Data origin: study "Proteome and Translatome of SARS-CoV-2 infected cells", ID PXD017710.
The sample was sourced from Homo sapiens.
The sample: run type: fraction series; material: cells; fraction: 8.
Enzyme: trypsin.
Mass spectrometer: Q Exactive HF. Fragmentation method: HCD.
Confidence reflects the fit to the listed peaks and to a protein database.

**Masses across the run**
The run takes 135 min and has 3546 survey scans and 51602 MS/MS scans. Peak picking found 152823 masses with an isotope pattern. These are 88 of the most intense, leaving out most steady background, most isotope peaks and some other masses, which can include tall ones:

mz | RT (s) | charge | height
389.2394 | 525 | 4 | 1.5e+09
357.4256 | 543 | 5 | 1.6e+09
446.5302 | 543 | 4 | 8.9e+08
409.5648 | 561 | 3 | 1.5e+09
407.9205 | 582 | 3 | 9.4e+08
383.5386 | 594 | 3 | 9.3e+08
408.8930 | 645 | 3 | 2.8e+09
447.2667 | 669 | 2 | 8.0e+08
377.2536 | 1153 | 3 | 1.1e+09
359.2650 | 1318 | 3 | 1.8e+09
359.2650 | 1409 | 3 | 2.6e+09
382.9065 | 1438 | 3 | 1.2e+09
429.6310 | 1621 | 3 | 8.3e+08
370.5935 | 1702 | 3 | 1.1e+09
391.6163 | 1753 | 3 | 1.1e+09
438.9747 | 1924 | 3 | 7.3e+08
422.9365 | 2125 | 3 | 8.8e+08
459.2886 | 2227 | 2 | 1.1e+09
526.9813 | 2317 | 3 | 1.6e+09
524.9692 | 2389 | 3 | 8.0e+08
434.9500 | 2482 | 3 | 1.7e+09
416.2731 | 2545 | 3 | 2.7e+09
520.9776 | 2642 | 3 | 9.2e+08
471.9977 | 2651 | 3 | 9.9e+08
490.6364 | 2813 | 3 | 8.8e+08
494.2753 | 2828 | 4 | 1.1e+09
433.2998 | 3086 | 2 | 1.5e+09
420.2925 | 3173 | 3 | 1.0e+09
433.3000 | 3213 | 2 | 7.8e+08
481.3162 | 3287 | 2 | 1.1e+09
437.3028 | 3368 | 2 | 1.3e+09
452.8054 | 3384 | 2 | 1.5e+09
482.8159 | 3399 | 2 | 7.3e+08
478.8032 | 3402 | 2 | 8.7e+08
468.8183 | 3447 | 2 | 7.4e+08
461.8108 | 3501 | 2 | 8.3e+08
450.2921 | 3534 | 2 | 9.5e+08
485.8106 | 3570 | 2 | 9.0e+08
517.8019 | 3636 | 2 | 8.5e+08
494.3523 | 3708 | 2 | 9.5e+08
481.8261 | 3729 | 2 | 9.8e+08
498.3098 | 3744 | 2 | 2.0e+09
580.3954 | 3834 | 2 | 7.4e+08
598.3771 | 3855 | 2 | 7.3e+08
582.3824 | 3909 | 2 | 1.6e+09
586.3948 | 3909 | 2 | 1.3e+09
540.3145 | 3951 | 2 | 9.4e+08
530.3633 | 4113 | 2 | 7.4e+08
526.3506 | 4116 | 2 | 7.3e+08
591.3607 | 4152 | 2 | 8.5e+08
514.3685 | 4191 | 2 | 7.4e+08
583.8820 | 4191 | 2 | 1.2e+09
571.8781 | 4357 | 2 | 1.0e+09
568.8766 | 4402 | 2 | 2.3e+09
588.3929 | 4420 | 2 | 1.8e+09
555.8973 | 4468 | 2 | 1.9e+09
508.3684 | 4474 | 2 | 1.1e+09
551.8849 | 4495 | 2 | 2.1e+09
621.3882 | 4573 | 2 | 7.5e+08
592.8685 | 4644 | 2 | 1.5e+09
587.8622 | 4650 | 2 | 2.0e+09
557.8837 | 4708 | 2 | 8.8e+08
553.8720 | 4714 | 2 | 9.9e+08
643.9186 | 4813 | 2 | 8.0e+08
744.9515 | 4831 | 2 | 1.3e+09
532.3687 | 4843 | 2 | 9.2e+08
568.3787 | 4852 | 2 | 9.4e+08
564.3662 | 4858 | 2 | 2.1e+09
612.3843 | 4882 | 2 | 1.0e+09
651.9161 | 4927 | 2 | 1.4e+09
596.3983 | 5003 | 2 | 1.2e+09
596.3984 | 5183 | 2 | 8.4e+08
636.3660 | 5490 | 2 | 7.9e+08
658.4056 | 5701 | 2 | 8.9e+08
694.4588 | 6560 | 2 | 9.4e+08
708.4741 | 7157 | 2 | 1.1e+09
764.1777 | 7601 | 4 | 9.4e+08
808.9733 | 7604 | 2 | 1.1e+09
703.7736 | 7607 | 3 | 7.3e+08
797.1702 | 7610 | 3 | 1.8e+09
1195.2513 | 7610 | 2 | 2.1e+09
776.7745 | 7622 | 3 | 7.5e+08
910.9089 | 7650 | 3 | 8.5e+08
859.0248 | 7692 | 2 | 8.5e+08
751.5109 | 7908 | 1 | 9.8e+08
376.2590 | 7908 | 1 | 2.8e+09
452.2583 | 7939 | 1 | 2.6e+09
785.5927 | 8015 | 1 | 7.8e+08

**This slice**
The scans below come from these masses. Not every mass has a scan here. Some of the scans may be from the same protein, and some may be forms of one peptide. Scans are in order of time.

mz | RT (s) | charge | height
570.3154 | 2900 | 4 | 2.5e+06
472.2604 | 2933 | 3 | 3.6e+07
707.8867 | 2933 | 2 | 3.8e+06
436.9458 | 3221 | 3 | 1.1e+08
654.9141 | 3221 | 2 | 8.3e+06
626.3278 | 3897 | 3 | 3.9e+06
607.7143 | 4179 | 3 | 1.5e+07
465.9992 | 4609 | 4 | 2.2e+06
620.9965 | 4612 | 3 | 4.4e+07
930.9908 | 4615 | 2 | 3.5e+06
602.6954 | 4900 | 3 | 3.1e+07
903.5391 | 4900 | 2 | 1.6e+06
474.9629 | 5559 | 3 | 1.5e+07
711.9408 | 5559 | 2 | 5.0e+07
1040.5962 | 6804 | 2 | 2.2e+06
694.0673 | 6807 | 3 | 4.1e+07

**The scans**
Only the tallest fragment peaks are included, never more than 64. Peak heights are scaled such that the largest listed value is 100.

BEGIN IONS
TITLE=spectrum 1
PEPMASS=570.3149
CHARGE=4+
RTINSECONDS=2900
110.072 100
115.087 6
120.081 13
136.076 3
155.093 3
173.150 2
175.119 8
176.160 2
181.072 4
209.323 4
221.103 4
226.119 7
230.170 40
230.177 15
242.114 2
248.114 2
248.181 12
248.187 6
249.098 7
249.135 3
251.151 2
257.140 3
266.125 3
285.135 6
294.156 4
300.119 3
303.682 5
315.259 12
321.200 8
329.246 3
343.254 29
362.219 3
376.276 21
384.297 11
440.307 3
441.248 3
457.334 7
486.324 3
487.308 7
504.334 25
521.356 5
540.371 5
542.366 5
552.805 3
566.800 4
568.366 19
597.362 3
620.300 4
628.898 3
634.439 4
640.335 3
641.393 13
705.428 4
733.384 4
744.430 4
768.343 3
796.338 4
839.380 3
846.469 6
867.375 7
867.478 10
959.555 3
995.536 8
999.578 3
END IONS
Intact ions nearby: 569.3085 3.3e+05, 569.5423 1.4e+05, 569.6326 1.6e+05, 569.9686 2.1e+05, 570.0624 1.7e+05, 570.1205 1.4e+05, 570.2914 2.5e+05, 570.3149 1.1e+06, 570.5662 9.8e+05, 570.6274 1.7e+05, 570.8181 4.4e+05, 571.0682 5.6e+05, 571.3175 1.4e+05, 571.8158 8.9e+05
Top candidate: [TMT6plex]-LPQPSDQHFTSAVHQK[TMT6plex]
How sure: 0.99
Source protein: Unconventional myosin-VI (MYO6, Q9UM54)
Peak labels: 110.07 [imm. H]; 120.08 [imm. F]; 226.12 [PQ internal]; 230.17 [whole tag]; 257.14 [HF-CO internal]; 266.13 [QH internal]; 285.14 [HF internal]; 300.12 [PSD internal]; 315.26 [a1]; 321.20 [y3++]; 343.25 [b1]; 362.22 [y4-NH3++]; 376.28 [y1]; 440.31 [b2]; 486.32 [y2-H2O]; 487.31 [y2-NH3]; 504.33 [y2]; 540.37 [a3]; 566.80 [b8++]; 568.37 [b3]; 640.34 [b9++]; 641.39 [y3]; 867.48 [b6]; 995.54 [b7]; 999.58 [y7]

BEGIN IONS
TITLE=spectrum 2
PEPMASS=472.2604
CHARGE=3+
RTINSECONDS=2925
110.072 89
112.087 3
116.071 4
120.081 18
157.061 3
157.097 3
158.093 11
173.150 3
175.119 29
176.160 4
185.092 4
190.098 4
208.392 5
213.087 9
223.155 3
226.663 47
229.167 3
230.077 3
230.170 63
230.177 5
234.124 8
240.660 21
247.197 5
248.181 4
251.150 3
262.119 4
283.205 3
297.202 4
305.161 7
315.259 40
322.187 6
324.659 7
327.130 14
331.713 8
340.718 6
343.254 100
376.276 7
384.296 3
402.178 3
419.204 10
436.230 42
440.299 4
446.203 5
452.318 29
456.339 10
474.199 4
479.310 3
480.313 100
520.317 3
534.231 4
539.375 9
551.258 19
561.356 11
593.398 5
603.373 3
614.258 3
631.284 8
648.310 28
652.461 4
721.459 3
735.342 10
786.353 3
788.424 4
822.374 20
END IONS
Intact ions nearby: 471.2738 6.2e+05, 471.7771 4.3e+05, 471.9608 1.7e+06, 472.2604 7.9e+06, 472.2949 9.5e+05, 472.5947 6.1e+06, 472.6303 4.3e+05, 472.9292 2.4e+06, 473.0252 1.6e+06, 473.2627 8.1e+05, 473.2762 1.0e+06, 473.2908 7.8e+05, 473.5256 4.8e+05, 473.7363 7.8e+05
Top candidate: [TMT6plex]-LHLSSPDNFR
How sure: 0.99
Source protein: Unconventional myosin-VI (MYO6, Q9UM54)
Peak labels: 110.07 [imm. H]; 112.09 [imm. R-NH3]; 120.08 [imm. F]; 157.10 [SP-CO internal]; 158.09 [y1-NH3]; 175.12 [y1]; 185.09 [SP internal]; 213.09 [PD internal]; 223.16 [HL-CO internal]; 230.08 [DN internal]; 230.17 [whole tag]; 234.12 [NF-CO internal]; 240.66 [b2++]; 251.15 [HL internal]; 262.12 [NF internal]; 297.20 [b3++]; 305.16 [y2-NH3]; 315.26 [a1]; 322.19 [y2]; 324.66 [y5++]; 327.13 [PDN internal]; 331.71 [b4-H2O++]; 340.72 [b4++]; 343.25 [b1]; 419.20 [y3-NH3]; 436.23 [y3]; 452.32 [a2]; 474.20 [PDNF internal]; 480.31 [b2]; 534.23 [y4-NH3]; 551.26 [y4]; 593.40 [b3]; 631.28 [y5-NH3]; 648.31 [y5]; 735.34 [y6]; 822.37 [y7]

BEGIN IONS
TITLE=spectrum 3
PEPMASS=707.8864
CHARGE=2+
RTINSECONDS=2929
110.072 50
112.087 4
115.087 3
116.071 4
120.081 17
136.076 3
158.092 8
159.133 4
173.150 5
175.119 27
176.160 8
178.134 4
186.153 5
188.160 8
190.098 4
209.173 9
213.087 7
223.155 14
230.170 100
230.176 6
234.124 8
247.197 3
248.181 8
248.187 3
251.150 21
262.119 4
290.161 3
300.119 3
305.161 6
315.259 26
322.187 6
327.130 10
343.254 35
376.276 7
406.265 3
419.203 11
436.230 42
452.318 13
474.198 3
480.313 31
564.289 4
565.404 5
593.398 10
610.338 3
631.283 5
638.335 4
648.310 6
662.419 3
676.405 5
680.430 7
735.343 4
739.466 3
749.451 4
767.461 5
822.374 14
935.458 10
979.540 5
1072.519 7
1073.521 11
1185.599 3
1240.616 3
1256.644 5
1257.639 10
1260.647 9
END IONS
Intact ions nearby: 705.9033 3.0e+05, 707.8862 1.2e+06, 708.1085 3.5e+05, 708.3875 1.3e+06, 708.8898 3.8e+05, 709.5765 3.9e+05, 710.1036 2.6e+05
Same neutral mass as scan 2, at another charge and at about the same time. The peaks in common include that scan's b2, b3, y1, y2, y3, y5, y6 and y7.
Top candidate: [TMT6plex]-LHLSSPDNFR
How sure: 0.99
Source protein: Unconventional myosin-VI (MYO6, Q9UM54)
Peak labels: 110.07 [imm. H]; 112.09 [imm. R-NH3]; 120.08 [imm. F]; 158.09 [y1-NH3]; 175.12 [y1]; 213.09 [PD internal]; 223.16 [HL-CO internal]; 230.17 [whole tag]; 234.12 [NF-CO internal]; 251.15 [HL internal]; 262.12 [NF internal]; 300.12 [SPD internal]; 305.16 [y2-NH3]; 315.26 [a1]; 322.19 [y2]; 327.13 [PDN internal]; 343.25 [b1]; 419.20 [y3-NH3]; 436.23 [y3]; 452.32 [a2]; 474.20 [PDNF internal]; 480.31 [b2]; 565.40 [a3]; 593.40 [b3]; 631.28 [y5-NH3]; 648.31 [y5]; 662.42 [b4-H2O]; 680.43 [b4]; 735.34 [y6]; 739.47 [a5]; 749.45 [b5-H2O]; 767.46 [b5]; 822.37 [y7]; 935.46 [y8]; 979.54 [b7]; 1072.52 [y9]

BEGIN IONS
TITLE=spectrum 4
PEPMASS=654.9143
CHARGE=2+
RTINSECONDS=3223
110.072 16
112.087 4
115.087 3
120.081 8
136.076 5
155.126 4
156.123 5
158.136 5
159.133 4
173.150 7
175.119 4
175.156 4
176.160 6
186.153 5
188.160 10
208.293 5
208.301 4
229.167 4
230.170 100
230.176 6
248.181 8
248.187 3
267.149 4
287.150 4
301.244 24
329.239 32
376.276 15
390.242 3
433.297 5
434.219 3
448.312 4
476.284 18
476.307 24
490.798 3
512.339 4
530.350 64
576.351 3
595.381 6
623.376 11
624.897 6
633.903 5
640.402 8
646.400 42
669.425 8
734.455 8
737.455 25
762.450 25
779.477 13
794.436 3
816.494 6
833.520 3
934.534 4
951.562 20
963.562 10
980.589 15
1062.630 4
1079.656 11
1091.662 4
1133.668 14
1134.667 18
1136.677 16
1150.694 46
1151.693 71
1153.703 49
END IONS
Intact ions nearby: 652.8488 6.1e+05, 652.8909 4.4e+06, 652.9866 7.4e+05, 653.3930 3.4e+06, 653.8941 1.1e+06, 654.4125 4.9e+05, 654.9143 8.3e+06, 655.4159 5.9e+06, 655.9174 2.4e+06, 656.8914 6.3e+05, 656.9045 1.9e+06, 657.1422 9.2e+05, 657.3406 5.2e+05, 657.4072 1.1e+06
Top candidate: [TMT6plex]-VFFRPGK[TMT6plex]
How sure: 0.99
Source protein: Unconventional myosin-VI (MYO6, Q9UM54)
Peak labels: 112.09 [imm. R-NH3]; 120.08 [imm. F]; 230.17 [whole tag]; 301.24 [a1]; 329.24 [b1]; 376.28 [y1]; 390.24 [b4++]; 433.30 [y2]; 448.31 [a2]; 476.31 [b2]; 490.80 [y6++]; 512.34 [y3-H2O]; 530.35 [y3]; 595.38 [a3]; 623.38 [b3]; 646.40 [p-NH3++]; 669.43 [y4-NH3]; 762.45 [b4-NH3]; 779.48 [b4]; 816.49 [y5-NH3]; 833.52 [y5]; 963.56 [y6-NH3]; 980.59 [y6]

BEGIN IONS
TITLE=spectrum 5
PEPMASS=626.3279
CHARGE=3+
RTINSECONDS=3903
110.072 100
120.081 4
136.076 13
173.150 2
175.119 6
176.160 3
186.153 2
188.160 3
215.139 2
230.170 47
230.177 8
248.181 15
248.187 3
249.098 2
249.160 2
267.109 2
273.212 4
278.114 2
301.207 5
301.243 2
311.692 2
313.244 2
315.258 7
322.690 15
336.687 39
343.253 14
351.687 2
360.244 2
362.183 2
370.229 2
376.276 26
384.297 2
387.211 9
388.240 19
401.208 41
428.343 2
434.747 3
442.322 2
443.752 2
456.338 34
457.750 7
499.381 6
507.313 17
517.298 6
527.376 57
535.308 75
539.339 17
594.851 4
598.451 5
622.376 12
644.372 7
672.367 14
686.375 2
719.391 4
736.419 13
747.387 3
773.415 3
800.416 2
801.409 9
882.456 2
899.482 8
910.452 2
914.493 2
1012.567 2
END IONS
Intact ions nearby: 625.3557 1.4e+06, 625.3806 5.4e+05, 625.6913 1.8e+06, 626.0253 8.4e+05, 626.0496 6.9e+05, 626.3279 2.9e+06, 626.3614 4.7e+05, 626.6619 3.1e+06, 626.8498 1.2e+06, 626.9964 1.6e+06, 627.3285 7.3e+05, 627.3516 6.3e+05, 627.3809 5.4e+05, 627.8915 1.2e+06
Top candidate: [TMT6plex]-ASFHELYNM[Oxidation]YK[TMT6plex]
How sure: 0.99
Source protein: Unconventional myosin-VI (MYO6, Q9UM54)
Peak labels: 110.07 [imm. H]; 120.08 [imm. F]; 136.08 [imm. Y]; 230.17 [whole tag]; 249.10 [HE-H2O internal]; 267.11 [HE internal]; 273.21 [a1]; 278.11 [YN internal]; 301.21 [b1]; 336.69 [b4++]; 360.24 [a2]; 370.23 [b2-H2O]; 376.28 [y1]; 388.24 [b2]; 401.21 [b5++]; 457.75 [b6++]; 507.31 [a3]; 517.30 [b3-H2O]; 535.31 [b3]; 539.34 [y2]; 622.38 [y3-CH4SO]; 644.37 [a4]; 672.37 [b4]; 686.38 [y3]; 736.42 [y4-CH4SO]; 773.42 [a5]; 800.42 [y4]; 801.41 [b5]; 899.48 [y5-CH4SO]; 914.49 [b6]; 1012.57 [y6-CH4SO]

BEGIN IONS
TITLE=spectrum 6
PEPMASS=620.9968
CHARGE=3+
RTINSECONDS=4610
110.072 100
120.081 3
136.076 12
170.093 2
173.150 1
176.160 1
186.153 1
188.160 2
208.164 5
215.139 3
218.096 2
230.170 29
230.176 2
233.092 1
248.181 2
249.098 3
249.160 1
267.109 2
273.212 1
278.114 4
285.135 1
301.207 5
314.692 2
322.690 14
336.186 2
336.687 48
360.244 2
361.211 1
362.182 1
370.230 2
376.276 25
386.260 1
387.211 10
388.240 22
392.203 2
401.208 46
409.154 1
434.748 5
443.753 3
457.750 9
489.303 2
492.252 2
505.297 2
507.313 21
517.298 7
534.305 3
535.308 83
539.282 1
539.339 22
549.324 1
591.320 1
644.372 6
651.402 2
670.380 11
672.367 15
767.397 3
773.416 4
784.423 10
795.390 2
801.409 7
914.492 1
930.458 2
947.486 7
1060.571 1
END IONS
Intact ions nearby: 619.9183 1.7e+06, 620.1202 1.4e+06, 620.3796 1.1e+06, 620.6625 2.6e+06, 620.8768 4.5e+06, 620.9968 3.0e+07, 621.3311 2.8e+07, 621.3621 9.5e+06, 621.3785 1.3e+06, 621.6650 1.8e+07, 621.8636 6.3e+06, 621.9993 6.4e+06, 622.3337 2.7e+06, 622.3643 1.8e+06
Against scan 5, the neutral mass is about 15.99 Da lighter. Shared peaks include that scan's b4, b4++, b5, b5++, b6, b6++, y1 and y2. Moved by the same mass: scan 5's y3 to 670.38, y4 to 784.42.
Top candidate: [TMT6plex]-ASFHELYNMYK[TMT6plex]
How sure: 0.99
Source protein: Unconventional myosin-VI (MYO6, Q9UM54)
Peak labels: 110.07 [imm. H]; 120.08 [imm. F]; 136.08 [imm. Y]; 230.17 [whole tag]; 249.10 [HE-H2O internal]; 267.11 [HE internal]; 273.21 [a1]; 278.11 [YN internal]; 285.14 [FH internal]; 301.21 [b1]; 336.69 [b4++]; 360.24 [a2]; 370.23 [b2-H2O]; 376.28 [y1]; 388.24 [b2]; 392.20 [b5-H2O++]; 401.21 [b5++]; 409.15 [YNM internal]; 457.75 [b6++]; 507.31 [a3]; 517.30 [b3-H2O]; 535.31 [b3]; 539.28 [b7++]; 539.34 [y2]; 644.37 [a4]; 670.38 [y3]; 672.37 [b4]; 767.40 [y4-NH3]; 773.42 [a5]; 784.42 [y4]; 801.41 [b5]; 914.49 [b6]; 930.46 [y5-NH3]; 947.49 [y5]; 1060.57 [y6]

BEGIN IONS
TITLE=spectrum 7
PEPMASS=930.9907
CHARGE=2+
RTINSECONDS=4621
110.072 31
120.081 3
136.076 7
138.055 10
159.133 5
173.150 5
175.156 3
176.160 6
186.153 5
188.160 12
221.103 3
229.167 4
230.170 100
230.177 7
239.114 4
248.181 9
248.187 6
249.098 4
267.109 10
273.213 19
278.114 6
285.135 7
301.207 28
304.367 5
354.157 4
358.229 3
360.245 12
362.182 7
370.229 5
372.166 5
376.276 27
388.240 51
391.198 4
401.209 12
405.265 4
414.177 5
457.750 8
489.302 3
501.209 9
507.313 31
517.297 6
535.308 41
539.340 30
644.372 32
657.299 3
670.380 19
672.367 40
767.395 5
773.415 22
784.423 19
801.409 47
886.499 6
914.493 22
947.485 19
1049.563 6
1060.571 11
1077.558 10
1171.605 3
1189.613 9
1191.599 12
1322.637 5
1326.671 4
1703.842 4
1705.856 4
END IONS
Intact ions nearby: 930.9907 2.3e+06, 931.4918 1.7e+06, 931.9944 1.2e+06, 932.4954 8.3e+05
Same neutral mass as scan 6, in a different charge state and at about the same time. The peaks in common include scan 6's b6, b6++, y1, y2, y3, y4, y5 and y6.
Top candidate: [TMT6plex]-ASFHELYNMYK[TMT6plex]
How sure: 0.99
Source protein: Unconventional myosin-VI (MYO6, Q9UM54)
Peak labels: 110.07 [imm. H]; 120.08 [imm. F]; 136.08 [imm. Y]; 230.17 [whole tag]; 239.11 [HE-CO internal]; 249.10 [HE-H2O internal]; 267.11 [HE internal]; 273.21 [a1]; 278.11 [YN internal]; 285.14 [FH internal]; 301.21 [b1]; 354.16 [SFH-H2O internal]; 360.25 [a2]; 370.23 [b2-H2O]; 372.17 [SFH internal]; 376.28 [y1]; 388.24 [b2]; 391.20 [LYN internal]; 401.21 [b5++]; 414.18 [FHE internal]; 457.75 [b6++]; 501.21 [SFHE internal]; 507.31 [a3]; 517.30 [b3-H2O]; 535.31 [b3]; 539.34 [y2]; 644.37 [a4]; 670.38 [y3]; 672.37 [b4]; 767.40 [y4-NH3]; 773.42 [a5]; 784.42 [y4]; 801.41 [b5]; 886.50 [a6]; 914.49 [b6]; 947.49 [y5]; 1049.56 [a7]; 1060.57 [y6]; 1077.56 [b7]; 1171.61 [y7-H2O]; 1189.61 [y7]; 1191.60 [b8]; 1322.64 [b9]; 1326.67 [y8]

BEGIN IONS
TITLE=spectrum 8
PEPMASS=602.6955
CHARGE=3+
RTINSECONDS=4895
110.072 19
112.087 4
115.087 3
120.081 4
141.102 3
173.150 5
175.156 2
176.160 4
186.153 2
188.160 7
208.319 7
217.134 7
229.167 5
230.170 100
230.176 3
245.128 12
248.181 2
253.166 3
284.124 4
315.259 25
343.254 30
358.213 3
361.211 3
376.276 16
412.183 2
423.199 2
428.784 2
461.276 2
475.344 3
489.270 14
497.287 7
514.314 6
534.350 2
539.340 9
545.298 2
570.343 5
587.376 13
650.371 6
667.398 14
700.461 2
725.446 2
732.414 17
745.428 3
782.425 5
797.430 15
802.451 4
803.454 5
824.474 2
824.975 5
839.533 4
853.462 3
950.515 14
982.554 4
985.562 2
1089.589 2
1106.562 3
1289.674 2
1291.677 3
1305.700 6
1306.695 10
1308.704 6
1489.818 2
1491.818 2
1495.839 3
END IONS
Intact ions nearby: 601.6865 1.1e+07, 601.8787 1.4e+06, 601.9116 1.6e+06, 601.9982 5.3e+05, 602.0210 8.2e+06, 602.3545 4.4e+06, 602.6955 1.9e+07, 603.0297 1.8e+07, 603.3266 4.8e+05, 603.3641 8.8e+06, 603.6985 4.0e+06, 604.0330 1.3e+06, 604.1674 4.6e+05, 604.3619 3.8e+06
Top candidate: [TMT6plex]-IPFIRPADQYK[TMT6plex]
How sure: 0.99
Source protein: Unconventional myosin-VI (MYO6, Q9UM54)
Peak labels: 112.09 [imm. R-NH3]; 120.08 [imm. F]; 230.17 [whole tag]; 284.12 [PAD internal]; 315.26 [a1]; 343.25 [b1]; 358.21 [PFI internal]; 376.28 [y1]; 412.18 [PADQ internal]; 428.78 [b5++]; 514.31 [PFIR internal]; 539.34 [y2]; 545.30 [y7-NH3++]; 570.34 [b8++]; 587.38 [b3]; 650.37 [y3-NH3]; 667.40 [y3]; 700.46 [b4]; 732.41 [y10++]; 782.43 [y4]; 839.53 [b5-NH3]; 853.46 [y5]; 950.52 [y6]; 1089.59 [y7-NH3]

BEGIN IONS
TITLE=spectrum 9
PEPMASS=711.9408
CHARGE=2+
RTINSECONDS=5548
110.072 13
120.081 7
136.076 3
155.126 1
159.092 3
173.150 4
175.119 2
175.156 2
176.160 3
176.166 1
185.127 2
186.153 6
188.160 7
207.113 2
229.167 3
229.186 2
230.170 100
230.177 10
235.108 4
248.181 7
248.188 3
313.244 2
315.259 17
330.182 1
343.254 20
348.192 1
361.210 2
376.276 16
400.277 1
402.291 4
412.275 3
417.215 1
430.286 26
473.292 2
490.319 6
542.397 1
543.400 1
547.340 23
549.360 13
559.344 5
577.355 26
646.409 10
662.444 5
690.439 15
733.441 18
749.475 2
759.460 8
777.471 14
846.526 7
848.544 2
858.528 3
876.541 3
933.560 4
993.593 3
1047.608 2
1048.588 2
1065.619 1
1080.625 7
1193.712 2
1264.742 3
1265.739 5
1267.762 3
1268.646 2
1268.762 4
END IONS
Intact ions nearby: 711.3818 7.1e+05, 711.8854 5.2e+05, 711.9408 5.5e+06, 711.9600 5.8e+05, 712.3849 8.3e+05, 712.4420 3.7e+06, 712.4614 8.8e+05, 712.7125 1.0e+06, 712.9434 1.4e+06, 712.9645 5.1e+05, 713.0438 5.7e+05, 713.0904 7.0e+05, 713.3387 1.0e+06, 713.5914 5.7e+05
Top candidate: [TMT6plex]-LSFISVGNK[TMT6plex]
How sure: 0.99
Source protein: Unconventional myosin-VI (MYO6, Q9UM54)
Peak labels: 120.08 [imm. F]; 207.11 [SF-CO internal]; 230.17 [whole tag]; 235.11 [SF internal]; 315.26 [a1]; 330.18 [SFI-H2O internal]; 343.25 [b1]; 348.19 [SFI internal]; 376.28 [y1]; 402.29 [a2]; 412.28 [b2-H2O]; 430.29 [b2]; 473.29 [y2-NH3]; 490.32 [y2]; 547.34 [y3]; 549.36 [a3]; 559.34 [b3-H2O]; 577.36 [b3]; 646.41 [y4]; 662.44 [a4]; 690.44 [b4]; 733.44 [y5]; 749.48 [a5]; 759.46 [b5-H2O]; 777.47 [b5]; 846.53 [y6]; 848.54 [a6]; 858.53 [b6-H2O]; 876.54 [b6]; 933.56 [b7]; 993.59 [y7]; 1047.61 [b8]; 1080.63 [y8]

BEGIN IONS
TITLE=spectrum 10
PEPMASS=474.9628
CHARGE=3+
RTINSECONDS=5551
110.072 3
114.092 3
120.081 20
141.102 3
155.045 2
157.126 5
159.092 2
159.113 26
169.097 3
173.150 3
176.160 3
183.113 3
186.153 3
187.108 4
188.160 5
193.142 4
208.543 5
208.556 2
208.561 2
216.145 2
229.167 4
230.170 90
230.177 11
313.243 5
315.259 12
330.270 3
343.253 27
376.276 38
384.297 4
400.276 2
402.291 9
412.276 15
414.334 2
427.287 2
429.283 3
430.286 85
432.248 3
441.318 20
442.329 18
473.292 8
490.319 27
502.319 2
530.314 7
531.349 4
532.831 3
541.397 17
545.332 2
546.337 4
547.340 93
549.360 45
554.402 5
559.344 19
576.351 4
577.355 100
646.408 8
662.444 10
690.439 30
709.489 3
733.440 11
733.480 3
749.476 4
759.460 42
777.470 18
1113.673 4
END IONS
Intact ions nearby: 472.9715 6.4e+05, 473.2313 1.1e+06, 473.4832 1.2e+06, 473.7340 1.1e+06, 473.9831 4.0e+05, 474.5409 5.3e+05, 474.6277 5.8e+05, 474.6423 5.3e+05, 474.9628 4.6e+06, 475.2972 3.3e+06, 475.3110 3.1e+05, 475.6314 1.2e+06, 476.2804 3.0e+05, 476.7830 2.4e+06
Same neutral mass as scan 9, in a different charge state and at about the same time. Shared peaks include scan 9's b3, b4, b5, y1, y2, y3, y4 and y5.
Top candidate: [TMT6plex]-LSFISVGNK[TMT6plex]
How sure: 0.99
Source protein: Unconventional myosin-VI (MYO6, Q9UM54)
Peak labels: 120.08 [imm. F]; 159.11 [SV-CO internal]; 169.10 [SV-H2O internal]; 187.11 [SV internal]; 230.17 [whole tag]; 315.26 [a1]; 343.25 [b1]; 376.28 [y1]; 402.29 [a2]; 412.28 [b2-H2O]; 430.29 [b2]; 473.29 [y2-NH3]; 490.32 [y2]; 530.31 [y3-NH3]; 547.34 [y3]; 549.36 [a3]; 559.34 [b3-H2O]; 577.36 [b3]; 646.41 [y4]; 662.44 [a4]; 690.44 [b4]; 733.44 [y5]; 749.48 [a5]; 759.46 [b5-H2O]; 777.47 [b5]

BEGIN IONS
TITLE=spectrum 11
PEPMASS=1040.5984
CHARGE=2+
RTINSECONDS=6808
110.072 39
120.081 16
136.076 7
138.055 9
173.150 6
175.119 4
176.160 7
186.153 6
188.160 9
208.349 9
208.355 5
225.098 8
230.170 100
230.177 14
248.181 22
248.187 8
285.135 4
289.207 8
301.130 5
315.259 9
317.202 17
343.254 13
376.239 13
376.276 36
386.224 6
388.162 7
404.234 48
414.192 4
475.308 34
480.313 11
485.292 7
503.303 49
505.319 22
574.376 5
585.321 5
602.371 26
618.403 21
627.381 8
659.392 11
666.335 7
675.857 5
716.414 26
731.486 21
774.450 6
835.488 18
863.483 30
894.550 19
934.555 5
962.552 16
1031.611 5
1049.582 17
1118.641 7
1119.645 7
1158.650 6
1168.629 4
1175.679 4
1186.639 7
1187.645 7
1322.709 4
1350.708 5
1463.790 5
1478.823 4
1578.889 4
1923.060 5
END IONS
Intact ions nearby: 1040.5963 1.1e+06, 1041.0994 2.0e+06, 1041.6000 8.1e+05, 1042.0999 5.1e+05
Top candidate: [TMT6plex]-SSVVGGFVSHYLLEK[TMT6plex]
How sure: 0.99
Source protein: Unconventional myosin-VI (MYO6, Q9UM54)
Peak labels: 110.07 [imm. H]; 120.08 [imm. F]; 136.08 [imm. Y]; 225.10 [SH internal]; 230.17 [whole tag]; 289.21 [a1]; 301.13 [HY internal]; 317.20 [b1]; 376.24 [a2]; 376.28 [y1]; 386.22 [b2-H2O]; 388.16 [SHY internal]; 404.23 [b2]; 475.31 [a3]; 485.29 [b3-H2O]; 503.30 [b3]; 505.32 [y2]; 574.38 [a4]; 602.37 [b4]; 618.40 [y3]; 659.39 [b5]; 716.41 [b6]; 731.49 [y4]; 835.49 [a7]; 863.48 [b7]; 894.55 [y5]; 934.56 [a8]; 962.55 [b8]; 1031.61 [y6]; 1049.58 [b9]; 1118.64 [y7]; 1119.65 [y7 13C]; 1158.65 [a10]; 1168.63 [b10-H2O]; 1186.64 [b10]; 1187.65 [b10 13C]; 1478.82 [y11]

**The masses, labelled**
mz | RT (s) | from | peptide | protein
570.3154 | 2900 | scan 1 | [TMT6plex]-LPQPSDQHFTSAVHQK[TMT6plex] | MYO6
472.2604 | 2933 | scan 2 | [TMT6plex]-LHLSSPDNFR | MYO6
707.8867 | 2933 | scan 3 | [TMT6plex]-LHLSSPDNFR | MYO6
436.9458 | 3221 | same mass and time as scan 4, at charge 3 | [TMT6plex]-VFFRPGK[TMT6plex] | MYO6
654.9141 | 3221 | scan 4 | [TMT6plex]-VFFRPGK[TMT6plex] | MYO6
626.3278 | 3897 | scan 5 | [TMT6plex]-ASFHELYNM[Oxidation]YK[TMT6plex] | MYO6
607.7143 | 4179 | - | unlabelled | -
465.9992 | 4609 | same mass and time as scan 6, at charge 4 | [TMT6plex]-ASFHELYNMYK[TMT6plex] | MYO6
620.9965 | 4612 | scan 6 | [TMT6plex]-ASFHELYNMYK[TMT6plex] | MYO6
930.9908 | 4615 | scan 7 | [TMT6plex]-ASFHELYNMYK[TMT6plex] | MYO6
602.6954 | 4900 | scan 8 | [TMT6plex]-IPFIRPADQYK[TMT6plex] | MYO6
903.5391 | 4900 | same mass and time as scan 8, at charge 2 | [TMT6plex]-IPFIRPADQYK[TMT6plex] | MYO6
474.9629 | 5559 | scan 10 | [TMT6plex]-LSFISVGNK[TMT6plex] | MYO6
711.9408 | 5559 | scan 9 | [TMT6plex]-LSFISVGNK[TMT6plex] | MYO6
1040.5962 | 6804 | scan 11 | [TMT6plex]-SSVVGGFVSHYLLEK[TMT6plex] | MYO6
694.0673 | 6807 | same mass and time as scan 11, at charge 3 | [TMT6plex]-SSVVGGFVSHYLLEK[TMT6plex] | MYO6

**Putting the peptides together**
- Scans 1, 2, 3, 4, 5, 6, 7, 8, 9, 10 and 11: 7 peptides of Unconventional myosin-VI (MYO6, Q9UM54). These scans cover residues 218-232, 263-272, 535-550, 638-646, 709-719, 756-762 and 1182-1192 of its 1294 residues.